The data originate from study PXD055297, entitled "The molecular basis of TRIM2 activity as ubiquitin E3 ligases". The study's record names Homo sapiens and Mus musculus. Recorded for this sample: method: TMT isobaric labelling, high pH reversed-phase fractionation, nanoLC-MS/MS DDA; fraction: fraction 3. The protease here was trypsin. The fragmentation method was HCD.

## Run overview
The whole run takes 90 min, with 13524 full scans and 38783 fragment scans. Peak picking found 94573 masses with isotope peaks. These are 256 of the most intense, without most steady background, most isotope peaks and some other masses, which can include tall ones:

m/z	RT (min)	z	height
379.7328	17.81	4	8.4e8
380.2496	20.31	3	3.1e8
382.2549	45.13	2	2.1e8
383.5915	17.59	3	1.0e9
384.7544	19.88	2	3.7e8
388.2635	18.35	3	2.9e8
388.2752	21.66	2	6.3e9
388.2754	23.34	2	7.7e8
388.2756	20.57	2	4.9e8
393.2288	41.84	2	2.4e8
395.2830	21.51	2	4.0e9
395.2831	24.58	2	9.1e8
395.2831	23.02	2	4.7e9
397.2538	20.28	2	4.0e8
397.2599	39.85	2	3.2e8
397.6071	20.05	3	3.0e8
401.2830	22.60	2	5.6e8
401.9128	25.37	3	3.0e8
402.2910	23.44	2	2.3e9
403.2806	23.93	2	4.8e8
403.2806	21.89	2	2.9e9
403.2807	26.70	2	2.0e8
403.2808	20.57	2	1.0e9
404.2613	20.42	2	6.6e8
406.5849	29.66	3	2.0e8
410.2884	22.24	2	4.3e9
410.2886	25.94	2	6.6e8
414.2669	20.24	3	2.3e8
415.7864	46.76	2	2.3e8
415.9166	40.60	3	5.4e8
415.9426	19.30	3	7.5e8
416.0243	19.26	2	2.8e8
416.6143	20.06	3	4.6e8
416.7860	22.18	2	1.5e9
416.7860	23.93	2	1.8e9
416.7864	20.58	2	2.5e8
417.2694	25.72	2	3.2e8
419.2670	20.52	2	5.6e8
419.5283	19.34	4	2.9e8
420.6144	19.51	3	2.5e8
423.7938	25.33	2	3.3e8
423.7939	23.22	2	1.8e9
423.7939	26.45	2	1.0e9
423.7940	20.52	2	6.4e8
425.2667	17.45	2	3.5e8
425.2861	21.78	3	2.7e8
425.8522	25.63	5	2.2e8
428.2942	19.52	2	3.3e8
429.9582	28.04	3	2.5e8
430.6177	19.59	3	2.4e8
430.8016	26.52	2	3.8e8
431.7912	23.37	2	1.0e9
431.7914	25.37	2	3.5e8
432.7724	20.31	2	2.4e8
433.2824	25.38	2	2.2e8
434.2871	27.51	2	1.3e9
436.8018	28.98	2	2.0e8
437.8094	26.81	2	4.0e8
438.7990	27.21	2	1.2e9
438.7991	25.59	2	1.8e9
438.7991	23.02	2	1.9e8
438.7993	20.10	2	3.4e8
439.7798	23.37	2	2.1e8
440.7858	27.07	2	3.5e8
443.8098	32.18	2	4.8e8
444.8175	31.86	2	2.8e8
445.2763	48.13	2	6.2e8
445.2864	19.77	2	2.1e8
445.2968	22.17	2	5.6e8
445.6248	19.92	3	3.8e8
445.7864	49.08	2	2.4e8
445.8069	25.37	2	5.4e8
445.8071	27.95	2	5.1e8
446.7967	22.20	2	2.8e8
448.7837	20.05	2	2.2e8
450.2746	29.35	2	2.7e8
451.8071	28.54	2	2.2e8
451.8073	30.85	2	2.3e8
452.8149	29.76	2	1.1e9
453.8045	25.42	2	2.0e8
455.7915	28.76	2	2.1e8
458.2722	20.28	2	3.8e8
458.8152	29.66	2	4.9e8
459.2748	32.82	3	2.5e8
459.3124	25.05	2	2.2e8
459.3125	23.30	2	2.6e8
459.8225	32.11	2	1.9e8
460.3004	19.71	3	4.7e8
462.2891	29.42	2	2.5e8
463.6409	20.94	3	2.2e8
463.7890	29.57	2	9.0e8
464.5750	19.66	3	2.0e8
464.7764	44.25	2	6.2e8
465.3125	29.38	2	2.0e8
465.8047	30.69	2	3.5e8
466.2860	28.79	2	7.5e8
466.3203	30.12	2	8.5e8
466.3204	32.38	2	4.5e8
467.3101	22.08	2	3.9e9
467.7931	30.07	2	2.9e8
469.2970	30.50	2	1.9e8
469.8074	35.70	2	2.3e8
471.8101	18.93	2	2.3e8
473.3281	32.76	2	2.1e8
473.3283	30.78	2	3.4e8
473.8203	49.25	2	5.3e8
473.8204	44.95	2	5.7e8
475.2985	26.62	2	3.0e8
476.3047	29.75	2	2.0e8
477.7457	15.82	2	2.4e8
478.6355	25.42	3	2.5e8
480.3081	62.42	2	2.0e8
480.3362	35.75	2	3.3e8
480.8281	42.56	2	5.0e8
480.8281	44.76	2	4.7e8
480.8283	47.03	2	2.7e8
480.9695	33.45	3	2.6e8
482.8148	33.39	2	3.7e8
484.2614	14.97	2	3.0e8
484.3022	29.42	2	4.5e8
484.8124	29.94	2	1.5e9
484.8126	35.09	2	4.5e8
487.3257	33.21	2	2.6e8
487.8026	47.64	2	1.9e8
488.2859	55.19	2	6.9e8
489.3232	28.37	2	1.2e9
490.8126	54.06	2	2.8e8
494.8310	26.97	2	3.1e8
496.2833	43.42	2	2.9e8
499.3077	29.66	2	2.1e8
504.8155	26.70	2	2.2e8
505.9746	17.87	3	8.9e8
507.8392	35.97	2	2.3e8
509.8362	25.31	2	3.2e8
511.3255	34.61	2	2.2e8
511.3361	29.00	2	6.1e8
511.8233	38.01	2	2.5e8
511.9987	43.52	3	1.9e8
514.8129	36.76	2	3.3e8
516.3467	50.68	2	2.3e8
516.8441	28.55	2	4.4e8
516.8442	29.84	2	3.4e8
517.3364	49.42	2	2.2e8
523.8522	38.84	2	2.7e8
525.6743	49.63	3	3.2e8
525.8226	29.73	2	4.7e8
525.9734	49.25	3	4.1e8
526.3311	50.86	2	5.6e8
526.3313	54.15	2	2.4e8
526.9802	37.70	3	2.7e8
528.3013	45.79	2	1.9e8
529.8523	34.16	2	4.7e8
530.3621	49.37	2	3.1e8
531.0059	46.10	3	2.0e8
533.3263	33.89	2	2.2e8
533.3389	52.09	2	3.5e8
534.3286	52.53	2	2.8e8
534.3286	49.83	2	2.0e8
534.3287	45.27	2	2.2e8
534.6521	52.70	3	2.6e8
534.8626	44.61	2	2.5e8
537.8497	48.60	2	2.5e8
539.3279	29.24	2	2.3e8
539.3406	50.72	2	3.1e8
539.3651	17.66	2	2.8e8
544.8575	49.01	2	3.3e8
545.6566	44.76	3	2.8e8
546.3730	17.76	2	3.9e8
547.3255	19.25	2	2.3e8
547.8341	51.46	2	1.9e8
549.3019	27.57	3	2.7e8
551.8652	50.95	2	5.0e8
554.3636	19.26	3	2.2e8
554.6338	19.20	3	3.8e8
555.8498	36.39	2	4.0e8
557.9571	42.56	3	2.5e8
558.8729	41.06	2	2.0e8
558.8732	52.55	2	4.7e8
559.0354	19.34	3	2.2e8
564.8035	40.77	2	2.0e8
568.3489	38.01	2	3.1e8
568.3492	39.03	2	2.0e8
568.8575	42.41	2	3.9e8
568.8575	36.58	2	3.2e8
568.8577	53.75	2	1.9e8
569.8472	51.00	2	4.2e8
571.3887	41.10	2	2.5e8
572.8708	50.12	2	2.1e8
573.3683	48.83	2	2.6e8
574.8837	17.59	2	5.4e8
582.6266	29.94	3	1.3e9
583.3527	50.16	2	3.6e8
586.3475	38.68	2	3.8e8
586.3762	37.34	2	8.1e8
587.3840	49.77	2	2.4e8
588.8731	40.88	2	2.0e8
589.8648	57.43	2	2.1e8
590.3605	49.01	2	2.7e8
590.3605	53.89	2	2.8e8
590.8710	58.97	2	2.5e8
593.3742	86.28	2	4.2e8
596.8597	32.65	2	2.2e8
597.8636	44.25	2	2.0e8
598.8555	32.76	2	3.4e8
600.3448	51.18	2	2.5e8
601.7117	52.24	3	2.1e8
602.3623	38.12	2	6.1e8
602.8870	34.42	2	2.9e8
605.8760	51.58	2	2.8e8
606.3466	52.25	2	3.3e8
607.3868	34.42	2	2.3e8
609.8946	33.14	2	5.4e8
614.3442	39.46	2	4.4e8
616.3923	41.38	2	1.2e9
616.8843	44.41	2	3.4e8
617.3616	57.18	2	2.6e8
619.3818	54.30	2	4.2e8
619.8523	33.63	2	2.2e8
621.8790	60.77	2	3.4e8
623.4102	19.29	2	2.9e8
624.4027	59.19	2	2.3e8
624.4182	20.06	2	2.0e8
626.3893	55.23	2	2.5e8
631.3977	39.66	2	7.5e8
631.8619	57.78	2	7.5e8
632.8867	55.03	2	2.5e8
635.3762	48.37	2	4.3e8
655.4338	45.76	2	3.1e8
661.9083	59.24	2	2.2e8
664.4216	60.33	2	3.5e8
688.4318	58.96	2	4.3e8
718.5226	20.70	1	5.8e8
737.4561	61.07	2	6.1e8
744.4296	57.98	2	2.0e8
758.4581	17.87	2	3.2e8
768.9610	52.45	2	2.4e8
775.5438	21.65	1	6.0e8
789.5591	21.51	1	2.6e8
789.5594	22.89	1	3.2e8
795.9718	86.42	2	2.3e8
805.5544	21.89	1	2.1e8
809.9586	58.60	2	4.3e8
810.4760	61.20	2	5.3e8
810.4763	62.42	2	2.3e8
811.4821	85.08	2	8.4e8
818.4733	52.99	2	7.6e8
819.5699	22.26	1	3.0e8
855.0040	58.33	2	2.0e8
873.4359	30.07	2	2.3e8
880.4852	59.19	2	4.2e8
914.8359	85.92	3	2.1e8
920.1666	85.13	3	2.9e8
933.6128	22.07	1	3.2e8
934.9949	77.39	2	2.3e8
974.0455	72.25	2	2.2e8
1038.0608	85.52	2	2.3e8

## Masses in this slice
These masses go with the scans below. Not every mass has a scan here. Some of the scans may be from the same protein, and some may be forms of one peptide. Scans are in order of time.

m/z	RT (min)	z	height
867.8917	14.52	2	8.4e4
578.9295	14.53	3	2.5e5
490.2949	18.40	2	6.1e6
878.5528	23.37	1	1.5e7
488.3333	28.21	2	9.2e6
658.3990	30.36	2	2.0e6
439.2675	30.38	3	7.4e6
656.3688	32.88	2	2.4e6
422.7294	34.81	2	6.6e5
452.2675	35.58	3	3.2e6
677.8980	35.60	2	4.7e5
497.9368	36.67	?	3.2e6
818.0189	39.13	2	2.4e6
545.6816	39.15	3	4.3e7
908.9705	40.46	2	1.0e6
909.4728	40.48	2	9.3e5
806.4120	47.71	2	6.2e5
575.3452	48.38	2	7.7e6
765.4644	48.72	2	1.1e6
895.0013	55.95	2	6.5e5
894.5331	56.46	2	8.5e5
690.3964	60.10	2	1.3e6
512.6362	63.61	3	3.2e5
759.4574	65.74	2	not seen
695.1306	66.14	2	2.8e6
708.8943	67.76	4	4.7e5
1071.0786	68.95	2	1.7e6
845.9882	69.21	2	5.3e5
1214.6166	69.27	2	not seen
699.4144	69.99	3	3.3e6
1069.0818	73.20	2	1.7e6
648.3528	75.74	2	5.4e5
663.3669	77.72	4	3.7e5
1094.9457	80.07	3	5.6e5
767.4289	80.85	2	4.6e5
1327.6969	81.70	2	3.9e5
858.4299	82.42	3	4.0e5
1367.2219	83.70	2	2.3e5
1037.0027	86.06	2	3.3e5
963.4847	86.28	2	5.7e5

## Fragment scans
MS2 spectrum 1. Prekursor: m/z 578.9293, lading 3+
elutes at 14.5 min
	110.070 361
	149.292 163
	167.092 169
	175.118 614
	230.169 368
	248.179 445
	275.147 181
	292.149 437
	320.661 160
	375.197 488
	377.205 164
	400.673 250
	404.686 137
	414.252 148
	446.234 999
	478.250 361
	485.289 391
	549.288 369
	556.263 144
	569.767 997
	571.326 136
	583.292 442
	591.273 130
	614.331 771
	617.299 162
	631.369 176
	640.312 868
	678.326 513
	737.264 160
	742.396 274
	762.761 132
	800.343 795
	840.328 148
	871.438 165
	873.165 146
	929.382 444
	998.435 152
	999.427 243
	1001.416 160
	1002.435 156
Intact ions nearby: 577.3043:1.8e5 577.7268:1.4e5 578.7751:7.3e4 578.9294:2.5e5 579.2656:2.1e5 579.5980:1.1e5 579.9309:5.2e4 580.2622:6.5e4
Top candidate: [TMT6plex]-M[Oxidation]TAEQEC[Carbamidomethyl]GHAAER
Posterior probability: 99%
Could also be: none in contention
From: Large ribosomal subunit protein mL63 (Mrpl57, Q9CQF8)
Peaks accounted for: {"immonium H": 110.070, "y1": 175.118, "tag ion": 230.169, "y5²⁺": 292.149, "y6²⁺": 320.661, "y3": 375.197, "b1": 377.205, "y7²⁺": 400.673, "b2-CH4SO": 414.252, "y4": 446.234, "b2": 478.250, "b3-CH4SO": 485.289, "b3": 549.288, "y5": 583.292, "b4-CH4SO": 614.331, "y6": 640.312, "b4": 678.326, "y7": 800.343, "y8": 929.382}

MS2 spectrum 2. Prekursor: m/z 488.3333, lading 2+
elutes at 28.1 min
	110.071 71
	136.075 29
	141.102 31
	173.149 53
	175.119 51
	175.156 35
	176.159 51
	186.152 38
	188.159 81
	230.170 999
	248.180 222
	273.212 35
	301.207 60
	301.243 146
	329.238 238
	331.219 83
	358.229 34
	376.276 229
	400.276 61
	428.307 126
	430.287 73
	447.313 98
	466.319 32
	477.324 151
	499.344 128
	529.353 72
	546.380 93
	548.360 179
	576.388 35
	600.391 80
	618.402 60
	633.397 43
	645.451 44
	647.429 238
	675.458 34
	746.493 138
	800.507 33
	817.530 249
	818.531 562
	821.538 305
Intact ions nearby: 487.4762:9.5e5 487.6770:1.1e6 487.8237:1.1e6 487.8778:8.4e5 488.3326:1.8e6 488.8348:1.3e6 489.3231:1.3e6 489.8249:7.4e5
Top candidate: no peptide assigned

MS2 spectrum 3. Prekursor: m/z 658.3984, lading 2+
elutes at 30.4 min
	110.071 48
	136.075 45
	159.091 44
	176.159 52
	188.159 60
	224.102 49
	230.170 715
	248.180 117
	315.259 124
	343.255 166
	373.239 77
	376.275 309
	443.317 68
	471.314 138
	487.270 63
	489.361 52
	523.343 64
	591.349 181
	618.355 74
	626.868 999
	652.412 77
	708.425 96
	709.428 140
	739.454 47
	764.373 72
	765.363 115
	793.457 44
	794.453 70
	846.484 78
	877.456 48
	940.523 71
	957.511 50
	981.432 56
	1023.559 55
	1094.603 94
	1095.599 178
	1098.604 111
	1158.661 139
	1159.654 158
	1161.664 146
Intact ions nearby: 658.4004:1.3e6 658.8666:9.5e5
Top candidate: [TMT6plex]-LQHGQFK[TMT6plex]
Posterior probability: 98%
Could also be: none in contention
From: Plexin-B1 (Plxnb1, Q8CJH3)
Peaks accounted for: {"immonium H": 110.071, "tag ion": 230.170, "a1": 315.259, "b1": 343.255, "y1": 376.275, "a2": 443.317, "b2": 471.314, "y6²⁺": 487.270, "y2": 523.343, "b3-NH3": 591.349, "y4": 708.425, "b5": 793.457, "b6": 940.523}

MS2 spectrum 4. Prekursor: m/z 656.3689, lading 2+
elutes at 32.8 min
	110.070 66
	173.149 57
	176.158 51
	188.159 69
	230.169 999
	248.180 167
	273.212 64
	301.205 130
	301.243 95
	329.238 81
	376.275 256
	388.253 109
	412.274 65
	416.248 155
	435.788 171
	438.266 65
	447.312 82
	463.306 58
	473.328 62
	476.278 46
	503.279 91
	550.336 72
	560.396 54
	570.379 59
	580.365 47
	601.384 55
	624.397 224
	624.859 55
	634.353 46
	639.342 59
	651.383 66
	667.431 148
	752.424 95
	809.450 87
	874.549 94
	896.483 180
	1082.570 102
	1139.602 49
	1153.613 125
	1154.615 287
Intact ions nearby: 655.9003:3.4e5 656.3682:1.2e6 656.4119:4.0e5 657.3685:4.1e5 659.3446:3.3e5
Top candidate: [TMT6plex]-WSGTTSSK[TMT6plex]
Posterior probability: 99%
Could also be: none in contention
From: Double-strand break repair protein MRE11 (Mre11, Q61216)
Peaks accounted for: {"tag ion": 230.169, "y1": 376.275, "a1": 388.253, "b1": 416.248, "y2": 463.306, "b2": 503.279, "y3": 550.336, "y4-NH3": 634.353, "y4": 651.383, "y5": 752.424, "y6": 809.450, "y7": 896.483}

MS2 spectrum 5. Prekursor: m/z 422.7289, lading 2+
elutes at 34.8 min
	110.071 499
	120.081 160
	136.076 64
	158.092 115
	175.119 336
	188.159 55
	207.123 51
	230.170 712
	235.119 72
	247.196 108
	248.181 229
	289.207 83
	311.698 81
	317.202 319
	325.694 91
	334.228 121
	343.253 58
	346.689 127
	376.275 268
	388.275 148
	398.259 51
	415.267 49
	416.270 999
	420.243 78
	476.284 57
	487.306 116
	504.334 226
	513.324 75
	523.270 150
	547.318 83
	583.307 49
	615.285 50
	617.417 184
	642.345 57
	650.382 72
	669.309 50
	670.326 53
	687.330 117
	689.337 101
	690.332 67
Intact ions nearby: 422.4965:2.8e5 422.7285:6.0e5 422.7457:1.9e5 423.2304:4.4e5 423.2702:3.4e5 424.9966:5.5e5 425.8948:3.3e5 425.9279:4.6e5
Top candidate: none found

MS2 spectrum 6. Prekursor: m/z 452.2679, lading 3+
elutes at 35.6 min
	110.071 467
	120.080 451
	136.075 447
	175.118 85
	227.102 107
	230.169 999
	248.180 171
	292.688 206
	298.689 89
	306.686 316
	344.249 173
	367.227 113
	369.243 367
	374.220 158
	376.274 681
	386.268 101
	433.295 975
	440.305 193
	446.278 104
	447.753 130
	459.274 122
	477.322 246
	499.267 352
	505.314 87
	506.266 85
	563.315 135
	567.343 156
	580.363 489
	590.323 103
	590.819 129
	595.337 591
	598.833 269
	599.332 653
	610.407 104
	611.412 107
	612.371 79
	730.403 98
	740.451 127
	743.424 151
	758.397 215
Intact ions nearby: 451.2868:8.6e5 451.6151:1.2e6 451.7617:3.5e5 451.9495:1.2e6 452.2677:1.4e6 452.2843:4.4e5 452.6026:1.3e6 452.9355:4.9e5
Top candidate: [TMT6plex]-RPEYFGK[TMT6plex]
Posterior probability: 99%
Could also be: none in contention
From: CCR4-NOT transcription complex subunit 4 (Cnot4, Q8BT14)
Peaks accounted for: {"immonium F": 120.080, "immonium Y": 136.075, "internal-PE": 227.102, "tag ion": 230.169, "b3²⁺": 306.686, "y1": 376.274, "b1": 386.268, "y2": 433.295, "y3": 580.363, "b3-NH3": 595.337, "y4": 743.424, "b4-NH3": 758.397}

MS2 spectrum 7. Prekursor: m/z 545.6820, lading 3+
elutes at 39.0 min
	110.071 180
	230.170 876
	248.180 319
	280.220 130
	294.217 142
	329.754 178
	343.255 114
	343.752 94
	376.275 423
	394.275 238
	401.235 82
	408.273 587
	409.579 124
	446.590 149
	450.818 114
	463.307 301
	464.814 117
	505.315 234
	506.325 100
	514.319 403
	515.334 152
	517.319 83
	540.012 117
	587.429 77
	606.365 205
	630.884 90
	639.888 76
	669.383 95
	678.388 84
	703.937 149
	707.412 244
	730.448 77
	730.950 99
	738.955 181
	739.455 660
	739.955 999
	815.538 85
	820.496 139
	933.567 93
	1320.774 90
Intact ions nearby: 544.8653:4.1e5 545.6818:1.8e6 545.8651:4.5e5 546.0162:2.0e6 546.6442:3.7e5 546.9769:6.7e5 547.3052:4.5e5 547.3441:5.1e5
Top candidate: [TMT6plex]-K[TMT6plex]VEITTEK[TMT6plex]
Posterior probability: 99%
Could also be: none in contention
From: GPI-anchor transamidase (Pigk, Q9CXY9)
Peaks accounted for: {"tag ion": 230.170, "b1²⁺": 294.217, "b2²⁺": 343.752, "y1": 376.275, "b3²⁺": 408.273, "b4²⁺": 464.814, "y2": 505.315, "b5²⁺": 515.334, "b1": 587.429, "y3": 606.365, "y4": 707.412, "b3": 815.538, "y5": 820.496}

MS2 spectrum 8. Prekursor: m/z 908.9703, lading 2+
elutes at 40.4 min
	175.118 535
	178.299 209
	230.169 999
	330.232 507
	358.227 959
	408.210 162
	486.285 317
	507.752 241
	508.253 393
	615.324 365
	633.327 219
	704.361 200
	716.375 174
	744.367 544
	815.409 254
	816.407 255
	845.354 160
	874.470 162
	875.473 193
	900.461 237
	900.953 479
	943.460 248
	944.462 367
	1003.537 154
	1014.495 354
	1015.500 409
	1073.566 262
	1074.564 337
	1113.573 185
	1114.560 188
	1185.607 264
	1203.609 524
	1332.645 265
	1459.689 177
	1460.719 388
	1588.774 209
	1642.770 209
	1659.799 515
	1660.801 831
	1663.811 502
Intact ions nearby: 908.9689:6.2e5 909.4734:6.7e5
Top candidate: [TMT6plex]-QQEEAQAVAAASAASR
Posterior probability: 99%
Could also be: none in contention
From: Sodium channel protein type 3 subunit alpha (Scn3a, A2ASI5)
Peaks accounted for: {"y1": 175.118, "tag ion": 230.169, "a1": 330.232, "b1": 358.227, "b2": 486.285, "b3": 615.324, "y7": 633.327, "y8": 704.361, "a4": 716.375, "b4": 744.367, "b5": 815.409, "b5 13C": 816.407, "y10": 874.470, "precursor-NH3²⁺": 900.461, "b6": 943.460, "b7": 1014.495, "b7 13C": 1015.500, "y12": 1073.566, "y12 13C": 1074.564, "b8": 1113.573, "y15": 1459.689}

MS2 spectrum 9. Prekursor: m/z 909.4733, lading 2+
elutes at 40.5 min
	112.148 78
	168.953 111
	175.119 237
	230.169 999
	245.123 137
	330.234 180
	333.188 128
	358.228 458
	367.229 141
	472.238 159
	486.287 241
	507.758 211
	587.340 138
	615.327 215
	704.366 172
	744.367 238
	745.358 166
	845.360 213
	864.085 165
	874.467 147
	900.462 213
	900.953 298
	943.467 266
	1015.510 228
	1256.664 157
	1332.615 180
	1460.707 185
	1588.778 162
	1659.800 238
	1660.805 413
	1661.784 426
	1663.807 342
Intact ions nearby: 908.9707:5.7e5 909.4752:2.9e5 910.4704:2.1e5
Top candidate: [TMT6plex]-QQEEAQAVAAASAASR selected as M+1
Posterior probability: 99%
Could also be: none in contention
From: Sodium channel protein type 3 subunit alpha (Scn3a, A2ASI5)
Peaks accounted for: {"y1": 175.119, "tag ion": 230.169, "y2-NH3": 245.123, "a1": 330.234, "y3": 333.188, "b1": 358.228, "b2": 486.287, "a3": 587.340, "b3": 615.327, "y8": 704.366, "b4": 744.367, "y10": 874.467, "precursor-NH3²⁺": 900.462, "b6": 943.467}

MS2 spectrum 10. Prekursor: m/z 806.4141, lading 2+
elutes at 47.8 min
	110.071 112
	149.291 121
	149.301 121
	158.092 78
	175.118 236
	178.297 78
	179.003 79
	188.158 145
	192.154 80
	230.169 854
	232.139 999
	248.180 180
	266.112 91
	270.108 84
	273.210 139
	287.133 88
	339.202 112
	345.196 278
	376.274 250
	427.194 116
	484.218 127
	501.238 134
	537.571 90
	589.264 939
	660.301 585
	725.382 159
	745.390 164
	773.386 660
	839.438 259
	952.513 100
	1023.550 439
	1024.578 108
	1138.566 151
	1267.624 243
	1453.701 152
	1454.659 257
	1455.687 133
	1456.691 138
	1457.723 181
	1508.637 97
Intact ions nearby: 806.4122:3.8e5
Top candidate: [TMT6plex]-DEDALPLQGPDGR
Posterior probability: 99%
Could also be: none in contention
From: Receptor expression-enhancing protein 2 (Reep2, Q8VCD6)
Peaks accounted for: {"y1-NH3": 158.092, "y1": 175.118, "tag ion": 230.169, "y2": 232.139, "internal-GPD": 270.108, "internal-PLQ": 339.202, "b1": 345.196, "y4-NH3": 427.194, "y5-NH3": 484.218, "y5": 501.238, "b3": 589.264, "b4": 660.301, "a5": 745.390, "b5": 773.386, "y8": 839.438, "y9": 952.513, "y10": 1023.550, "y11": 1138.566, "y12": 1267.624}

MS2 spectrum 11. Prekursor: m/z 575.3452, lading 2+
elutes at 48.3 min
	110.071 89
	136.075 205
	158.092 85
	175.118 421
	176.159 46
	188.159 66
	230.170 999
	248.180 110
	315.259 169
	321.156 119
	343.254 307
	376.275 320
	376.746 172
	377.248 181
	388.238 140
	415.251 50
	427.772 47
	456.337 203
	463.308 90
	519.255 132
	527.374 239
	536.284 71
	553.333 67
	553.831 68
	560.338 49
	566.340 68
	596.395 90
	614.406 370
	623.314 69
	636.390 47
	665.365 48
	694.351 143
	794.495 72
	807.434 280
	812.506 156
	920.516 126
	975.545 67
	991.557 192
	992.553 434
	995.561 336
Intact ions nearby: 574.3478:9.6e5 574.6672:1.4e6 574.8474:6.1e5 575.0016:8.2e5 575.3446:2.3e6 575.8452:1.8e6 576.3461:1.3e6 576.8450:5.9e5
Top candidate: [TMT6plex]-LLASPTYR
Posterior probability: 99%
Could also be: none in contention
From: Ribosome biogenesis protein SLX9 homolog (Slx9, P58468)
Peaks accounted for: {"immonium Y": 136.075, "y1-NH3": 158.092, "y1": 175.118, "tag ion": 230.170, "a1": 315.259, "y2-NH3": 321.156, "b1": 343.254, "b2": 456.337, "y4-NH3": 519.255, "b3": 527.374, "y4": 536.284, "precursor-H2O²⁺": 566.340, "b4-H2O": 596.395, "b4": 614.406, "y5": 623.314, "y6": 694.351, "b6-H2O": 794.495, "y7": 807.434, "b6": 812.506}

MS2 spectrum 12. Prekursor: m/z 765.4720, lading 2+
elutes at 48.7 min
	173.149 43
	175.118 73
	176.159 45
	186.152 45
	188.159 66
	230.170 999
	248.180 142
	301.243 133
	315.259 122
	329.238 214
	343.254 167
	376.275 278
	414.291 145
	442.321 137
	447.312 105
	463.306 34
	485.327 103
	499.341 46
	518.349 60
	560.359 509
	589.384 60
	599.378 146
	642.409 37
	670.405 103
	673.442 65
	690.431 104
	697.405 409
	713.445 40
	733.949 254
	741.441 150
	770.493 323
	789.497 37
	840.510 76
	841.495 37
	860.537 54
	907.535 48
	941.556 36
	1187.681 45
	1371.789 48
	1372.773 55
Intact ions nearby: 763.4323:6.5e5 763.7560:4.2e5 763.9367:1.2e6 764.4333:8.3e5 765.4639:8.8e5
Top candidate: [TMT6plex]-LAANAAVTAAAK[TMT6plex]
Posterior probability: 99%
Could also be: none in contention
From: Receptor expression-enhancing protein 2 (Reep2, Q8VCD6)
Peaks accounted for: {"tag ion": 230.170, "a1": 315.259, "b1": 343.254, "y1": 376.275, "b2": 414.291, "y2": 447.312, "b3": 485.327, "y3": 518.349, "y4": 589.384, "a5": 642.409, "b5": 670.405, "y5": 690.431, "a6": 713.445, "b6": 741.441, "y6": 789.497, "b7": 840.510, "y7": 860.537, "b8": 941.556, "y11": 1187.681}

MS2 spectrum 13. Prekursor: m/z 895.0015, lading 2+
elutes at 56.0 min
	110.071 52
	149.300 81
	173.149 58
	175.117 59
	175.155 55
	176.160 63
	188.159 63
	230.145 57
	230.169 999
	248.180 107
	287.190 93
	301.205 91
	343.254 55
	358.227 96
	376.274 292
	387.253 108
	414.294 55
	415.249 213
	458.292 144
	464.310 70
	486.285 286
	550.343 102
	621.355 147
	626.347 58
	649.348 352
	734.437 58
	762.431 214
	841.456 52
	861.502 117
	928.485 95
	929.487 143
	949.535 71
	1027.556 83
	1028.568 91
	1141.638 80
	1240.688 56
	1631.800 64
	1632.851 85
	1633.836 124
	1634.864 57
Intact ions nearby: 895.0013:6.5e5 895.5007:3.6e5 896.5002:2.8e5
Top candidate: [TMT6plex]-GQAYIVSSGFSSK[TMT6plex]
Posterior probability: 99%
Could also be: none in contention
From: 52 kDa repressor of the inhibitor of the protein kinase (Thap12, Q9CUX1)
Peaks accounted for: {"tag ion": 230.169, "b1": 287.190, "y1": 376.274, "a2": 387.253, "b2": 415.249, "a3": 458.292, "b3": 486.285, "y3": 550.343, "a4": 621.355, "b4": 649.348, "a5": 734.437, "b5": 762.431, "y6": 841.456, "b6": 861.502, "y7": 928.485, "y8": 1027.556, "y8 13C": 1028.568}

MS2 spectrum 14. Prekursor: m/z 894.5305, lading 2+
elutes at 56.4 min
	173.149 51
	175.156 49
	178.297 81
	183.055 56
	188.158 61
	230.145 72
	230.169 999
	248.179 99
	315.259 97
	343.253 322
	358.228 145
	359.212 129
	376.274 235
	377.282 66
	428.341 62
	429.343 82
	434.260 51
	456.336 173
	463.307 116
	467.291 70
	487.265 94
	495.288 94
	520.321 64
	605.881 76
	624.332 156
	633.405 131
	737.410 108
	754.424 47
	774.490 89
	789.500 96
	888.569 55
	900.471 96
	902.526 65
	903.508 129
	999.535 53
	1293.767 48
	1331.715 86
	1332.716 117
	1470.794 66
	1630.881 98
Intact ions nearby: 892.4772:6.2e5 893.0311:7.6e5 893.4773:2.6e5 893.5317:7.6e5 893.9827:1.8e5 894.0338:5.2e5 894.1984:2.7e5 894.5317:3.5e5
Top candidate: [TMT6plex]-QHELYVGVLGSK[TMT6plex]
Posterior probability: 90%
Could also be: none in contention
From: N(G),N(G)-dimethylarginine dimethylaminohydrolase 1 (Ddah1, Q9CWS0)
Peaks accounted for: {"tag ion": 230.169, "b1": 358.228, "y1": 376.274, "y2": 463.307, "a2": 467.291, "b2": 495.288, "y3": 520.321, "b3": 624.332, "y4": 633.405, "b4": 737.410, "y6": 789.500, "y7": 888.569, "b5": 900.471, "b6": 999.535, "y10": 1293.767}

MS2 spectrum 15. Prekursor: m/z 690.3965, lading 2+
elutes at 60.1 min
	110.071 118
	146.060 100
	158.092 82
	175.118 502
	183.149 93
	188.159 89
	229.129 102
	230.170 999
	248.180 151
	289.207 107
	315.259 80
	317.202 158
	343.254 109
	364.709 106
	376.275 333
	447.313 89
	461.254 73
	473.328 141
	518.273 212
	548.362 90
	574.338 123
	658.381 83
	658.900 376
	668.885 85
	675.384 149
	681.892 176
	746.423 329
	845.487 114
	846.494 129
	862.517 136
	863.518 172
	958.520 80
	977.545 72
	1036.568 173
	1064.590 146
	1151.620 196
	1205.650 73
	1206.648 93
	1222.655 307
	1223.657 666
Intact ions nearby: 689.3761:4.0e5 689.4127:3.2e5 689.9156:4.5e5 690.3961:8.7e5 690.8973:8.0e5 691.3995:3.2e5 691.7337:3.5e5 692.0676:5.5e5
Top candidate: [TMT6plex]-SSGLTAVW[Trp->Kynurenin]VAR
Posterior probability: 90%
Could also be: none in contention
From: Coatomer subunit alpha (Copa, Q8CIE6)
Peaks accounted for: {"y1-NH3": 158.092, "y1": 175.118, "y2-NH3": 229.129, "tag ion": 230.170, "a1": 289.207, "b1": 317.202, "b3": 461.254, "y4-NH3": 518.273, "b4": 574.338, "b5": 675.384, "b6": 746.423, "b7": 845.487}

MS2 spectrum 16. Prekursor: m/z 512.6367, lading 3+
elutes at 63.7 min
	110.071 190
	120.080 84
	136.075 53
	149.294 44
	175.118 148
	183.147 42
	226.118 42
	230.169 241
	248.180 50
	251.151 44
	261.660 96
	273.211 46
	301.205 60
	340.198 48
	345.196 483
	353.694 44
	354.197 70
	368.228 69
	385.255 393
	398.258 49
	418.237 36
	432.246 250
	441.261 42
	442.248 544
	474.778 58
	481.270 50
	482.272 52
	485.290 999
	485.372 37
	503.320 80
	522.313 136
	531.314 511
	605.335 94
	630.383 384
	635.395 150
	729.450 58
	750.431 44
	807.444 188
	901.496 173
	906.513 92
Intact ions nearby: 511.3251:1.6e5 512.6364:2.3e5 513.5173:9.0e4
Top candidate: [TMT6plex]-AMVVVGDLHPLR
Posterior probability: 99%
Could also be: none in contention
From: Ribosome biogenesis protein SLX9 homolog (Slx9, P58468)
Peaks accounted for: {"immonium H": 110.071, "y1": 175.118, "tag ion": 230.169, "internal-LH": 251.151, "y4²⁺": 261.660, "a1": 273.211, "b1": 301.205, "y3-NH3": 368.228, "y3": 385.255, "b2": 432.246, "a3": 503.320, "y4": 522.313, "b3": 531.314, "b4": 630.383, "y5": 635.395, "b5": 729.450, "y7": 807.444, "b7": 901.496, "y8": 906.513}

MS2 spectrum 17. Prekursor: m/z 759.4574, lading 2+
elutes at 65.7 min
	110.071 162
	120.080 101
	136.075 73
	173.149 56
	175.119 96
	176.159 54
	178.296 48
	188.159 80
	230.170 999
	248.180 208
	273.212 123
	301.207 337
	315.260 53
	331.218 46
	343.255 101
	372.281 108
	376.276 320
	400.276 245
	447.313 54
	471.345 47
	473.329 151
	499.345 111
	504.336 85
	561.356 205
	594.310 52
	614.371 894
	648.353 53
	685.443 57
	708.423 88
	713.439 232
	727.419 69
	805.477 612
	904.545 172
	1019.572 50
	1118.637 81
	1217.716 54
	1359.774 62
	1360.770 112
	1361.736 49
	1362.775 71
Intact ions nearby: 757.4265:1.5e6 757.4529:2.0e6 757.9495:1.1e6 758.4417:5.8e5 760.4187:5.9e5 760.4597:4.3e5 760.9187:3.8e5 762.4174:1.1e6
Top candidate: [TMT6plex]-AVVDVPFGGAK[TMT6plex]
Posterior probability: 99%
Could also be: none in contention
From: Glutamate dehydrogenase 1, mitochondrial (Glud1, P26443) (or a close relative)
Peaks accounted for: {"immonium F": 120.080, "tag ion": 230.170, "a1": 273.212, "b1": 301.207, "a2": 372.281, "y1": 376.276, "b2": 400.276, "y2": 447.313, "a3": 471.345, "b3": 499.345, "y3": 504.336, "y4": 561.356, "b4": 614.371, "a5": 685.443, "y5": 708.423, "b5": 713.439, "y6": 805.477, "y7": 904.545, "y8": 1019.572, "y9": 1118.637, "y10": 1217.716}

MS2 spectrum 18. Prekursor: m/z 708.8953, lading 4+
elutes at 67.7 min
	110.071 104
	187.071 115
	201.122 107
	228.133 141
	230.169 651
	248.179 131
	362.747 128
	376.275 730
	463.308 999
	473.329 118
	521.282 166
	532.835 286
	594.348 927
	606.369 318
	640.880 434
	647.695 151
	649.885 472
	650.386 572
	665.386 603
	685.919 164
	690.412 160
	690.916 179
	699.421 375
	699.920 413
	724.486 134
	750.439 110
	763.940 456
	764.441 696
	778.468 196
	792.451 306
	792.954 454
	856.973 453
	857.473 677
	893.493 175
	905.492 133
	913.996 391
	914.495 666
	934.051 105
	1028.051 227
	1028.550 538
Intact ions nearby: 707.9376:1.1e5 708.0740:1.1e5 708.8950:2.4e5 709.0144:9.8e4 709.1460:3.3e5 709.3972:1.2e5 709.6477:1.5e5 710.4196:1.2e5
Top candidate: [TMT6plex]-HK[TMT6plex]PGSVFSVEGENLDLAMSK[TMT6plex]
Posterior probability: 99%
Could also be: none in contention
From: Plexin-B1 (Plxnb1, Q8CJH3)
Peaks accounted for: {"immonium H": 110.071, "internal-EG": 187.071, "internal-NL": 228.133, "tag ion": 230.169, "b2²⁺": 362.747, "y1": 376.275, "y2": 463.308, "b6²⁺": 532.835, "y3": 594.348, "b7²⁺": 606.369, "b8-H2O²⁺": 640.880, "b8²⁺": 649.885, "b8²⁺ 13C": 650.386, "y4": 665.386, "b9-H2O²⁺": 690.412, "b9-H2O²⁺ 13C": 690.916, "b9²⁺": 699.421, "b9²⁺ 13C": 699.920, "b2": 724.486, "b10²⁺": 763.940, "b10²⁺ 13C": 764.441, "y5": 778.468, "b11²⁺": 792.451, "b11²⁺ 13C": 792.954, "b12²⁺": 856.973, "b12²⁺ 13C": 857.473, "y6": 893.493, "b13²⁺": 913.996, "b13²⁺ 13C": 914.495, "b15²⁺": 1028.051, "b15²⁺ 13C": 1028.550}

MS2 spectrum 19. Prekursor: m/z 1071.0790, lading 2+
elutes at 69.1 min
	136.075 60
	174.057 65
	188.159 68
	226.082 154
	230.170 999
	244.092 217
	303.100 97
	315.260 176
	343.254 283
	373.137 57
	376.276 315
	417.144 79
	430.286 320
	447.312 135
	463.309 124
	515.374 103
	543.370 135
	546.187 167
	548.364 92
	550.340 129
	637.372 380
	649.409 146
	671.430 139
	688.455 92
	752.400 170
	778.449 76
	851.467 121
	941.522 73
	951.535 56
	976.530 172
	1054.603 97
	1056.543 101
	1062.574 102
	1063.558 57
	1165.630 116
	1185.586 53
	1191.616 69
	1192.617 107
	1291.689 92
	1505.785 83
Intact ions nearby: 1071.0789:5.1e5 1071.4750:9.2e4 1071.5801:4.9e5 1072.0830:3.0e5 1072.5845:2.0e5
Top candidate: [TMT6plex]-ISLQW[Trp->Kynurenin]DSQVVDSSSK[TMT6plex]
Posterior probability: 90%
Could also be: none in contention
From: GPI-anchor transamidase (Pigk, Q9CXY9)
Peaks accounted for: {"tag ion": 230.170, "a1": 315.260, "b1": 343.254, "y1": 376.276, "b2": 430.286, "y2": 463.309, "a3": 515.374, "b3": 543.370, "y3": 550.340, "y4": 637.372, "b4": 671.430, "y5": 752.400, "y6": 851.467, "b6": 976.530, "precursor-NH3²⁺": 1062.574, "b7": 1063.558, "y9": 1165.630, "b8": 1191.616}

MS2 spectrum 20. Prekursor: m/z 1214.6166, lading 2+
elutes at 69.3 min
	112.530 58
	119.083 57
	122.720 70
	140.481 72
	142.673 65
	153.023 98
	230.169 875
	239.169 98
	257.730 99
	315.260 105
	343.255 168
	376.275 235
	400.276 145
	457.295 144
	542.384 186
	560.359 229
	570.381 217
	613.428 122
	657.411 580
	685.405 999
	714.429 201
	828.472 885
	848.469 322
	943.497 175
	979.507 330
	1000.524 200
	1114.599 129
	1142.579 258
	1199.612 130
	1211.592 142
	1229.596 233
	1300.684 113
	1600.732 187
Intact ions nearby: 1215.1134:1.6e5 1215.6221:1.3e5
Top candidate: [TMT6plex]-LGGLDYMYSAQGN[Deamidated]GGGPPSK[TMT6plex]
Posterior probability: 99%
Could also be: none in contention
From: N-terminal kinase-like protein (Scyl1, Q9EQC5)
Peaks accounted for: {"tag ion": 230.169, "a1": 315.260, "b1": 343.255, "y1": 376.275, "b2": 400.276, "b3": 457.295, "a4": 542.384, "y3": 560.359, "b4": 570.381, "y4": 657.411, "b5": 685.405, "y5": 714.429, "y7": 828.472, "b6": 848.469, "y8": 943.497, "b7": 979.507, "y9": 1000.524, "b8": 1142.579, "y11": 1199.612, "b9-H2O": 1211.592, "b9": 1229.596, "b13": 1600.732}

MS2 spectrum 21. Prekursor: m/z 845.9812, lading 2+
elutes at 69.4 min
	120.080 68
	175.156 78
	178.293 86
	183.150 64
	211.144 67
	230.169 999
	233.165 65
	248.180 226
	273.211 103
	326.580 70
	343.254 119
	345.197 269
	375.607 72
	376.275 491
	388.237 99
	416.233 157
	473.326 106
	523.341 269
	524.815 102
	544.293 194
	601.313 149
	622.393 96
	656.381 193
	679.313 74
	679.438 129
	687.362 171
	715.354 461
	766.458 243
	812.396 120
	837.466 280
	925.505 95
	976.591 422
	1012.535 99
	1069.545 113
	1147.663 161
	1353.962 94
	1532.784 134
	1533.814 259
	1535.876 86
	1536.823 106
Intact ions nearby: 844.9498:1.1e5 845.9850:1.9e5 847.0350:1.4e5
Top candidate: [TMT6plex]-DAQGNPLSGVFK[TMT6plex]
Posterior probability: 99%
Could also be: none in contention
From: Chromodomain-helicase-DNA-binding protein 6 (Chd6, A3KFM7)
Peaks accounted for: {"immonium F": 120.080, "internal-PL-CO": 183.150, "internal-PL": 211.144, "tag ion": 230.169, "b1": 345.197, "y1": 376.275, "a2": 388.237, "b2": 416.233, "y2": 523.341, "b3": 544.293, "b4": 601.313, "y4": 679.438, "a5": 687.362, "b5": 715.354, "y5": 766.458, "b6": 812.396, "precursor-NH3²⁺": 837.466, "b7": 925.505, "y7": 976.591, "b8": 1012.535, "b9": 1069.545, "y9": 1147.663}

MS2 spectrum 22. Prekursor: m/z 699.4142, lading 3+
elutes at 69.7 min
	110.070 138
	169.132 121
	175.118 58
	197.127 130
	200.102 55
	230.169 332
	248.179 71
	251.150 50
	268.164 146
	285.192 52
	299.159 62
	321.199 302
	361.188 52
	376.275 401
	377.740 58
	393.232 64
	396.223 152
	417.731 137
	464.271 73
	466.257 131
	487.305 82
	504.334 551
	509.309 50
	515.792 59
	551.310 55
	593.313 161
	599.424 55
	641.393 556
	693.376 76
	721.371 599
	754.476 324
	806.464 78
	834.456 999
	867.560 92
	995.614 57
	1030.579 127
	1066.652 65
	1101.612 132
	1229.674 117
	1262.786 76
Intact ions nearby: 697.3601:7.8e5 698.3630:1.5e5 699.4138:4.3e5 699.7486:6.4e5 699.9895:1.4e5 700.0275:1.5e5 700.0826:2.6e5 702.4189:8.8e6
Top candidate: [TMT6plex]-YAEQLPVAQIIHQK[TMT6plex]
Posterior probability: 99%
Could also be: none in contention
From: GPI-anchor transamidase (Pigk, Q9CXY9)
Peaks accounted for: {"immonium H": 110.070, "internal-PV-CO": 169.132, "internal-PV": 197.127, "internal-AQ": 200.102, "tag ion": 230.169, "internal-IH": 251.150, "internal-PVA": 268.164, "y3²⁺": 321.199, "y1": 376.275, "y4²⁺": 377.740, "b1": 393.232, "internal-PVAQ": 396.223, "b2": 464.271, "y2-NH3": 487.305, "y2": 504.334, "internal-PVAQI": 509.309, "b3": 593.313, "y3": 641.393, "a4": 693.376, "b4": 721.371, "y4": 754.476, "a5": 806.464, "b5": 834.456, "y5": 867.560, "y6": 995.614, "b7": 1030.579, "y7": 1066.652, "b8": 1101.612, "b9": 1229.674, "y9": 1262.786}

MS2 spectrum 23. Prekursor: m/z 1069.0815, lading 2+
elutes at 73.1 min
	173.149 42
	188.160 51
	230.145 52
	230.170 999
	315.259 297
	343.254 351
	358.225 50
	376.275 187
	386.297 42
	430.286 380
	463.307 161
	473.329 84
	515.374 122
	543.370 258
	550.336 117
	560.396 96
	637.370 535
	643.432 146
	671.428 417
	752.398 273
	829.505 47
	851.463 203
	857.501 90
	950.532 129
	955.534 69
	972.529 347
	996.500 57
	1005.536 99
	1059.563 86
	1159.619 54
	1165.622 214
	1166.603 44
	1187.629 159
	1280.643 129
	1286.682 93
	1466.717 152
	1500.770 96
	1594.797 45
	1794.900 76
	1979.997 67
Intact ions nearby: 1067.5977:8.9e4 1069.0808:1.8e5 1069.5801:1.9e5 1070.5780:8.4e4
Against scan 19, this peptide measures about 3.99 Da lighter. Recurring here: scan 19's b4, y1, y2, y3, y4, y5, y6 and y9. Moved by the same mass: scan 19's b6 to 972.529, b7 to 1059.563, b8 to 1187.629.
Top candidate: [TMT6plex]-ISLQWDSQVVDSSSK[TMT6plex]
Posterior probability: 99%
Could also be: none in contention
From: GPI-anchor transamidase (Pigk, Q9CXY9)
Peaks accounted for: {"tag ion": 230.170, "a1": 315.259, "b1": 343.254, "y1": 376.275, "b2": 430.286, "y2": 463.307, "a3": 515.374, "b3": 543.370, "y3": 550.336, "y4": 637.370, "a4": 643.432, "b4": 671.428, "y5": 752.398, "a5": 829.505, "y6": 851.463, "b5": 857.501, "y7": 950.532, "b6": 972.529, "b7": 1059.563, "a8": 1159.619, "y9": 1165.622, "b8": 1187.629, "y10": 1280.643, "b9": 1286.682, "y11": 1466.717, "b11": 1500.770, "y12": 1594.797, "y14": 1794.900}

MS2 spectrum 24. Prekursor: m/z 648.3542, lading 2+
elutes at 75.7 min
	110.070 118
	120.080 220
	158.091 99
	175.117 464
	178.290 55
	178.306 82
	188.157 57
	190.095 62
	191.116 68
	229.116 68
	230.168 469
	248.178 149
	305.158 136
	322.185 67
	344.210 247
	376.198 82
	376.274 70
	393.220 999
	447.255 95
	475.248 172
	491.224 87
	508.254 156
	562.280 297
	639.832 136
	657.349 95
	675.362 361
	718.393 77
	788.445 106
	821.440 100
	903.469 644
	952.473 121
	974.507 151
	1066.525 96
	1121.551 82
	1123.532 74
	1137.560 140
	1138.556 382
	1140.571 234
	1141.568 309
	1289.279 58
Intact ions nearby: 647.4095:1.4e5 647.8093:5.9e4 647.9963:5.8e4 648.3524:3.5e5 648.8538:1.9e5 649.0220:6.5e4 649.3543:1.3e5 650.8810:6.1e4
Top candidate: [TMT6plex]-NMSIIDAFR
Posterior probability: 99%
Could also be: none in contention
From: Double-strand break repair protein MRE11 (Mre11, Q61216)
Peaks accounted for: {"immonium F": 120.080, "y1-NH3": 158.091, "y1": 175.117, "internal-ID": 229.116, "tag ion": 230.168, "y2-NH3": 305.158, "y2": 322.185, "b1": 344.210, "y3-NH3": 376.198, "y3": 393.220, "a2": 447.255, "b2": 475.248, "y4-NH3": 491.224, "b3": 562.280, "precursor-NH3²⁺": 639.832, "b4-H2O": 657.349, "b4": 675.362, "b5": 788.445, "y7": 821.440, "b6": 903.469, "y8": 952.473, "b7": 974.507}

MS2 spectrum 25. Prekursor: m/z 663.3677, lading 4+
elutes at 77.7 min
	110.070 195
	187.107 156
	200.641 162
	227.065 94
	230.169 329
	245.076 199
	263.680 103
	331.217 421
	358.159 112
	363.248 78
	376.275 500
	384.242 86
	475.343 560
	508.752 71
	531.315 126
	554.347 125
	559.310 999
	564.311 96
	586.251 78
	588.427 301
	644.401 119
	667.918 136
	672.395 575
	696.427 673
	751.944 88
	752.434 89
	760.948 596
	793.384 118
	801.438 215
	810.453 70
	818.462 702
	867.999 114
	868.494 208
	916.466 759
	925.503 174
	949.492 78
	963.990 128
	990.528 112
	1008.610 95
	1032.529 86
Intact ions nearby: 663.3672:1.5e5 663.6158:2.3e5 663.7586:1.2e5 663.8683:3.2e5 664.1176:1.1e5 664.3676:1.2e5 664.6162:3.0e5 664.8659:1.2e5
Top candidate: [TMT6plex]-TPMLEDVDEGGIRPWHLVK[TMT6plex]
Posterior probability: 99%
Could also be: none in contention
From: Plexin-B1 (Plxnb1, Q8CJH3)
Peaks accounted for: {"immonium H": 110.070, "internal-ED-H2O": 227.065, "tag ion": 230.169, "internal-ED": 245.076, "b1": 331.217, "internal-LED": 358.159, "y4²⁺": 363.248, "y1": 376.275, "y2": 475.343, "a3": 531.315, "b3": 559.310, "internal-PMLED": 586.251, "y3": 588.427, "a4": 644.401, "y9²⁺": 667.918, "b4": 672.395, "y10²⁺": 696.427, "y11-H2O²⁺": 751.944, "y11-NH3²⁺": 752.434, "y11²⁺": 760.948, "b5": 801.438, "y12²⁺": 818.462, "y13²⁺": 867.999, "y13²⁺ 13C": 868.494, "b6": 916.466, "y14²⁺": 925.503, "y6": 1008.610}

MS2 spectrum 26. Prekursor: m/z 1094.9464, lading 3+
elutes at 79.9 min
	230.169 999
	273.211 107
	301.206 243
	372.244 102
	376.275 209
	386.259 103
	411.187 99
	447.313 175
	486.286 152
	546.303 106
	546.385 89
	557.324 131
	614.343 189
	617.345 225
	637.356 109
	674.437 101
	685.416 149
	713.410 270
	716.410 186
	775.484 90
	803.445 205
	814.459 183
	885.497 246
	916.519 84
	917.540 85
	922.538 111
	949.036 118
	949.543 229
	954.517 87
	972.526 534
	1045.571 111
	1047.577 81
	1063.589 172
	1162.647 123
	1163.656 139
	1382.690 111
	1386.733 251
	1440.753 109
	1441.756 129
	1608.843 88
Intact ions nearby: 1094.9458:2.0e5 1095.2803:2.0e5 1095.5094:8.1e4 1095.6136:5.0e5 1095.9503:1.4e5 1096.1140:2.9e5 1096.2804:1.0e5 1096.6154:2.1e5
Top candidate: [TMT6plex]-ATGSAVSIFVYDVK[TMT6plex]PGAEEQTQVAK[TMT6plex]
Posterior probability: 99%
Could also be: none in contention
From: N-terminal kinase-like protein (Scyl1, Q9EQC5)
Peaks accounted for: {"tag ion": 230.169, "a1": 273.211, "b1": 301.206, "y1": 376.275, "y2": 447.313, "b4": 546.303, "y3": 546.385, "b5": 617.345, "y4": 674.437, "b6": 716.410, "y5": 775.484, "b7": 803.445, "b8": 916.519, "b14²⁺": 949.036, "b14²⁺ 13C": 949.543, "b9-H2O": 1045.571, "b9": 1063.589, "b10": 1162.647, "b10 13C": 1163.656, "y11": 1386.733, "b12": 1440.753, "b12 13C": 1441.756}

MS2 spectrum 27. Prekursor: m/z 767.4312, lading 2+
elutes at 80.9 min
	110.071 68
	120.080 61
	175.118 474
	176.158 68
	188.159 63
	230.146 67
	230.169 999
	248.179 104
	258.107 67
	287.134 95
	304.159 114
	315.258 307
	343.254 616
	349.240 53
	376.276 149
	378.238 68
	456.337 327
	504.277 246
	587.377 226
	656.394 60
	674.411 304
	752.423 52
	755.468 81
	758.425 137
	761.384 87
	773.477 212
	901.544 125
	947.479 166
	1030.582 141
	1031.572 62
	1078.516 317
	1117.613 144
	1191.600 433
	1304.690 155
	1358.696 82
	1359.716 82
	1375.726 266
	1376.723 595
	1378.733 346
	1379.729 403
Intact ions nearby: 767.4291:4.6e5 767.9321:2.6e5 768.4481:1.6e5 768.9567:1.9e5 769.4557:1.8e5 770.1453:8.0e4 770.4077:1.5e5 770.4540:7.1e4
Top candidate: [TMT6plex]-LLMSVQESLER
Posterior probability: 99%
Could also be: none in contention
From: Glutamate dehydrogenase 1, mitochondrial (Glud1, P26443)
Peaks accounted for: {"y1": 175.118, "tag ion": 230.169, "internal-QE": 258.107, "y2-NH3": 287.134, "y2": 304.159, "a1": 315.258, "b1": 343.254, "b2": 456.337, "y4": 504.277, "b3": 587.377, "b4-H2O": 656.394, "b4": 674.411, "b5-H2O": 755.468, "precursor-H2O²⁺": 758.425, "y6": 761.384, "b5": 773.477, "b6": 901.544, "y8": 947.479, "b7": 1030.582, "y9": 1078.516, "b8": 1117.613, "y10": 1191.600}

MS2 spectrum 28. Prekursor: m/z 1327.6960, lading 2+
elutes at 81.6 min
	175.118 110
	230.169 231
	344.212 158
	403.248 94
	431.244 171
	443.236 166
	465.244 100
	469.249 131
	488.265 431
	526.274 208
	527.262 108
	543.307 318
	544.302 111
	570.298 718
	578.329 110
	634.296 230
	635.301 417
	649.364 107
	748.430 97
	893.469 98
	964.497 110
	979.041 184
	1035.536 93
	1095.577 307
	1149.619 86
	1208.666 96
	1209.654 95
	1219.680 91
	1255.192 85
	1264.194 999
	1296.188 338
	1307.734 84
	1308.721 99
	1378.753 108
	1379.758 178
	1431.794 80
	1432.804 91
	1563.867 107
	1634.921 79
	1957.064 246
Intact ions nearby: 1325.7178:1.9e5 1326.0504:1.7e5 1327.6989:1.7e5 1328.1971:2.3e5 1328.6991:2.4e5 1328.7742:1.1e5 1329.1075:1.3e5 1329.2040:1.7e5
Top candidate: [TMT6plex]-NSGM[Oxidation]PPGAAAIAVLPVTLDTPM[Oxidation]NR
Posterior probability: 90%
Could also be: none in contention
From: Dihydropteridine reductase (Qdpr, Q8BVI4)
Peaks accounted for: {"y1": 175.118, "tag ion": 230.169, "b1": 344.212, "a2": 403.248, "b2": 431.244, "internal-PPGAAA": 465.244, "y4-CH4SO": 469.249, "b3": 488.265, "y5-CH4SO": 570.298, "y5": 634.296, "b4": 635.301, "b8-CH4SO": 893.469, "b9-CH4SO": 964.497, "b10-CH4SO": 1035.536, "y10-CH4SO": 1095.577, "y11-CH4SO": 1208.666, "y12-CH4SO": 1307.734}

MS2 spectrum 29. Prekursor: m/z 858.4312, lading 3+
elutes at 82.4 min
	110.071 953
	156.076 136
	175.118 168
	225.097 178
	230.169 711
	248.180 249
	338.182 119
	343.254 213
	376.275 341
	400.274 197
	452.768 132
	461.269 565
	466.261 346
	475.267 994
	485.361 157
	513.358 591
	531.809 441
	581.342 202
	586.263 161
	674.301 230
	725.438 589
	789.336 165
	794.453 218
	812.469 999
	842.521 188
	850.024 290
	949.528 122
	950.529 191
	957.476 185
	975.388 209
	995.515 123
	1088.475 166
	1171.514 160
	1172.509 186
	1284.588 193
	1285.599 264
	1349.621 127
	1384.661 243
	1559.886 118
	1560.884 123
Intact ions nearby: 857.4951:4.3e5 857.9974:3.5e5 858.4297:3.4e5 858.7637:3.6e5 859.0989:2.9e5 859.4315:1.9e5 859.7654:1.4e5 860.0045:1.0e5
Top candidate: [TMT6plex]-LGIPDSHIVLM[Oxidation]LADDM[Oxidation]AC[Carbamidomethyl]NAR
Posterior probability: 90%
Could also be: none in contention
From: GPI-anchor transamidase (Pigk, Q9CXY9)
Peaks accounted for: {"immonium H": 110.071, "y1": 175.118, "internal-SH": 225.097, "tag ion": 230.169, "internal-SHI": 338.182, "b1": 343.254, "b2": 400.274, "b7-H2O²⁺": 466.261, "b7²⁺": 475.267, "a3": 485.361, "b3": 513.358, "b8²⁺": 531.809, "b9²⁺": 581.342, "y6-CH4SO": 674.301, "b5": 725.438, "b6-H2O": 794.453, "b6": 812.469, "b7": 949.528, "y9-CH4SO": 975.388, "y10-CH4SO": 1088.475}

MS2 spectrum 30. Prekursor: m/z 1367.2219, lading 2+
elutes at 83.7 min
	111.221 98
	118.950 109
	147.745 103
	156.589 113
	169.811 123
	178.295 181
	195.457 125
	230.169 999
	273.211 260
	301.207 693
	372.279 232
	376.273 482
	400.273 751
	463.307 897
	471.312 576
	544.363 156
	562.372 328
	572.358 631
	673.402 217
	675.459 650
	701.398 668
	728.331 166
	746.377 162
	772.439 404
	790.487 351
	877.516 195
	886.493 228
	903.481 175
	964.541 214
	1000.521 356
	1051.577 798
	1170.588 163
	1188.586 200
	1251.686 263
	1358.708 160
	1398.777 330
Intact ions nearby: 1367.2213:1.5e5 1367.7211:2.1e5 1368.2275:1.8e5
Top candidate: [TMT6plex]-AVATEANNSTFFSISSSDLVSK[TMT6plex]
Posterior probability: 99%
Could also be: none in contention
From: Vacuolar protein sorting-associated protein 4B (Vps4b, P46467)
Peaks accounted for: {"tag ion": 230.169, "a1": 273.211, "b1": 301.207, "a2": 372.279, "y1": 376.273, "b2": 400.273, "y2": 463.307, "b3": 471.312, "y3-H2O": 544.363, "y3": 562.372, "b4": 572.358, "a5": 673.402, "y4": 675.459, "b5": 701.398, "b6": 772.439, "y5": 790.487, "y6": 877.516, "b7": 886.493, "y7": 964.541, "b8": 1000.521, "y8": 1051.577, "b10-H2O": 1170.588, "b10": 1188.586, "y10": 1251.686, "precursor-NH3²⁺": 1358.708, "y11": 1398.777}

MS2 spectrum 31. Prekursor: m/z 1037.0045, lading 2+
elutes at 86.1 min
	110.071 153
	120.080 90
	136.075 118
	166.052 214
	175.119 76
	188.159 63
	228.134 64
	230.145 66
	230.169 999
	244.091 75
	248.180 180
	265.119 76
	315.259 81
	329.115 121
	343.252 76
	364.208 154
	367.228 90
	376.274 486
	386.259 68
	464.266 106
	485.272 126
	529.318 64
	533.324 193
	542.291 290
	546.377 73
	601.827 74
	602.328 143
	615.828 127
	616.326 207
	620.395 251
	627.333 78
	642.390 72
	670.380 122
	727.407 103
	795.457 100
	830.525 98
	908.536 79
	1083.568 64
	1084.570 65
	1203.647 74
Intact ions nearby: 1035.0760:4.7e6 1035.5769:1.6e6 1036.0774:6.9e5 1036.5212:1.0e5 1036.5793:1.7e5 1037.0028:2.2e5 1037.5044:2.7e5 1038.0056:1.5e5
Top candidate: [TMT6plex]-GVFHGIENFINEASYM[Oxidation]
Posterior probability: 99%
Could also be: none in contention
From: Glutamate dehydrogenase 1, mitochondrial (Glud1, P26443) (or a close relative)
Peaks accounted for: {"immonium H": 110.071, "immonium F": 120.080, "immonium Y": 136.075, "y1": 166.052, "tag ion": 230.169, "y2-CH4SO": 265.119, "y2": 329.115, "b2": 386.259, "b3": 533.324, "b8²⁺": 542.291, "b9²⁺": 615.828, "a4": 642.390, "b4": 670.380, "b5": 727.407, "b8": 1083.568, "b8 13C": 1084.570}

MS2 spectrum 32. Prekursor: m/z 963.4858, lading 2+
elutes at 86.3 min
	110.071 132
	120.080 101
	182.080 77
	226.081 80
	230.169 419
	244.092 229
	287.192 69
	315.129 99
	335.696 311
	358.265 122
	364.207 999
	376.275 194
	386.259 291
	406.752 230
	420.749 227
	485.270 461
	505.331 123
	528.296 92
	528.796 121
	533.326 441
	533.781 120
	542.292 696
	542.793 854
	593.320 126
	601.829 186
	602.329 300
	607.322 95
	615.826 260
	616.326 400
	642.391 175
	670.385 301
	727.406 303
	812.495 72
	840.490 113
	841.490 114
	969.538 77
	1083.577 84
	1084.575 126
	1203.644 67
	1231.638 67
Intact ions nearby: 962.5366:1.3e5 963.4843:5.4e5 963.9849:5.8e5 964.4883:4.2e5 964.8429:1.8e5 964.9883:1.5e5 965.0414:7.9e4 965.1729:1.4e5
Against scan 31, this peptide measures about 147.04 Da lighter. Shared peaks include that scan's b2, b3, b4, b5, b8, b8²⁺ and b9²⁺. Moved by the same mass: scan 31's y2 to 182.080 (y1 here).
Top candidate: [TMT6plex]-GVFHGIENFINEASY
Posterior probability: 99%
Could also be: none in contention
From: Glutamate dehydrogenase 1, mitochondrial (Glud1, P26443) (or a close relative)
Peaks accounted for: {"immonium H": 110.071, "immonium F": 120.080, "y1": 182.080, "internal-EN-H2O": 226.081, "tag ion": 230.169, "internal-EN": 244.092, "b1": 287.192, "internal-NEA": 315.129, "a2": 358.265, "b2": 386.259, "b7²⁺": 485.270, "a3": 505.331, "b3": 533.326, "b8-NH3²⁺": 533.781, "b8²⁺": 542.292, "b8²⁺ 13C": 542.793, "b9²⁺": 615.826, "a4": 642.391, "b4": 670.385, "b5": 727.406, "a6": 812.495, "b6": 840.490, "b6 13C": 841.490, "b7": 969.538, "b8": 1083.577}

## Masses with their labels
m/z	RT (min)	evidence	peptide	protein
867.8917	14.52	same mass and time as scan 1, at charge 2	[TMT6plex]-M[Oxidation]TAEQEC[Carbamidomethyl]GHAAER	Mrpl57
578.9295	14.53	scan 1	[TMT6plex]-M[Oxidation]TAEQEC[Carbamidomethyl]GHAAER	Mrpl57
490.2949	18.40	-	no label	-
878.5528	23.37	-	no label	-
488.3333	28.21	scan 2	no label	-
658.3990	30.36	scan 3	[TMT6plex]-LQHGQFK[TMT6plex]	Plxnb1
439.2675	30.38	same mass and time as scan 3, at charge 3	[TMT6plex]-LQHGQFK[TMT6plex]	Plxnb1
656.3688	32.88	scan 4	[TMT6plex]-WSGTTSSK[TMT6plex]	Mre11
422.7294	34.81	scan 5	no label	-
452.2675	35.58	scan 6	[TMT6plex]-RPEYFGK[TMT6plex]	Cnot4
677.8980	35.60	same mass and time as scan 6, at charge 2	[TMT6plex]-RPEYFGK[TMT6plex]	Cnot4
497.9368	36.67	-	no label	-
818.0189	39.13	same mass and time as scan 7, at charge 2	[TMT6plex]-K[TMT6plex]VEITTEK[TMT6plex]	Pigk
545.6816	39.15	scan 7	[TMT6plex]-K[TMT6plex]VEITTEK[TMT6plex]	Pigk
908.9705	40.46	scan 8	[TMT6plex]-QQEEAQAVAAASAASR	Scn3a
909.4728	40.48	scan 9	[TMT6plex]-QQEEAQAVAAASAASR selected as M+1	Scn3a
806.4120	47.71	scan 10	[TMT6plex]-DEDALPLQGPDGR	Reep2
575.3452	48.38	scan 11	[TMT6plex]-LLASPTYR	Slx9
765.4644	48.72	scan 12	[TMT6plex]-LAANAAVTAAAK[TMT6plex]	Reep2
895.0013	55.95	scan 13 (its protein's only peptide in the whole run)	[TMT6plex]-GQAYIVSSGFSSK[TMT6plex]	Thap12 (rests on one peptide)
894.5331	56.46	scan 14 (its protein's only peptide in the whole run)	[TMT6plex]-QHELYVGVLGSK[TMT6plex]	Ddah1 (rests on one peptide)
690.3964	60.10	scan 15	[TMT6plex]-SSGLTAVW[Trp->Kynurenin]VAR	Copa
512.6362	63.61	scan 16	[TMT6plex]-AMVVVGDLHPLR	Slx9
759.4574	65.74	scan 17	[TMT6plex]-AVVDVPFGGAK[TMT6plex]	Glud1 (or a close relative)
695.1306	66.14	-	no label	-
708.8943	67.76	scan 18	[TMT6plex]-HK[TMT6plex]PGSVFSVEGENLDLAMSK[TMT6plex]	Plxnb1
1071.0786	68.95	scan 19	[TMT6plex]-ISLQW[Trp->Kynurenin]DSQVVDSSSK[TMT6plex]	Pigk
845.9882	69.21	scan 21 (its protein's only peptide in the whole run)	[TMT6plex]-DAQGNPLSGVFK[TMT6plex]	Chd6 (rests on one peptide)
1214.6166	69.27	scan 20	[TMT6plex]-LGGLDYMYSAQGN[Deamidated]GGGPPSK[TMT6plex]	Scyl1
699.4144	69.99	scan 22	[TMT6plex]-YAEQLPVAQIIHQK[TMT6plex]	Pigk
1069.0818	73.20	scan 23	[TMT6plex]-ISLQWDSQVVDSSSK[TMT6plex]	Pigk
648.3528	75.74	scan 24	[TMT6plex]-NMSIIDAFR	Mre11
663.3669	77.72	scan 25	[TMT6plex]-TPMLEDVDEGGIRPWHLVK[TMT6plex]	Plxnb1
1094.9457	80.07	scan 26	[TMT6plex]-ATGSAVSIFVYDVK[TMT6plex]PGAEEQTQVAK[TMT6plex]	Scyl1
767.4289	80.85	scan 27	[TMT6plex]-LLMSVQESLER	Glud1
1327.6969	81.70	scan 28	[TMT6plex]-NSGM[Oxidation]PPGAAAIAVLPVTLDTPM[Oxidation]NR	Qdpr
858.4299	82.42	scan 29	[TMT6plex]-LGIPDSHIVLM[Oxidation]LADDM[Oxidation]AC[Carbamidomethyl]NAR	Pigk
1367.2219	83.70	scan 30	[TMT6plex]-AVATEANNSTFFSISSSDLVSK[TMT6plex]	Vps4b
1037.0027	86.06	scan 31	[TMT6plex]-GVFHGIENFINEASYM[Oxidation]	Glud1 (or a close relative)
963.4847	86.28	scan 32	[TMT6plex]-GVFHGIENFINEASY	Glud1 (or a close relative)

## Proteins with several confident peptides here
- Scans 3, 18 and 25: 3 peptides of Plexin-B1 (Plxnb1, Q8CJH3). These scans cover residues 1239-1245, 1378-1397 and 1854-1872 of its 2119 residues.
- Scans 4 and 24: 2 peptides of Double-strand break repair protein MRE11 (Mre11, Q61216). These scans cover residues 616-624 and 664-671 of its 706 residues.
- Scans 7, 19, 22, 23 and 29: 4 peptides of GPI-anchor transamidase (Pigk, Q9CXY9). These scans cover residues 75-95, 309-331 and 345-358 of its 395 residues.
- Scans 10 and 12: 2 peptides of Receptor expression-enhancing protein 2 (Reep2, Q8VCD6). These scans cover residues 128-139 and 161-173 of its 254 residues.
- Scans 11 and 16: 2 peptides of Ribosome biogenesis protein SLX9 homolog (Slx9, P58468). These scans cover residues 125-136 and 189-196 of its 219 residues.
- Scans 17, 27, 31 and 32: 4 peptides of Glutamate dehydrogenase 1, mitochondrial (Glud1, P26443). These scans cover residues 173-183, 275-290 and 466-476 of its 558 residues. 3 of the peptides could also come from a close relative.
- Scans 20 and 26: 2 peptides of N-terminal kinase-like protein (Scyl1, Q9EQC5). These scans cover residues 38-62 and 157-176 of its 806 residues.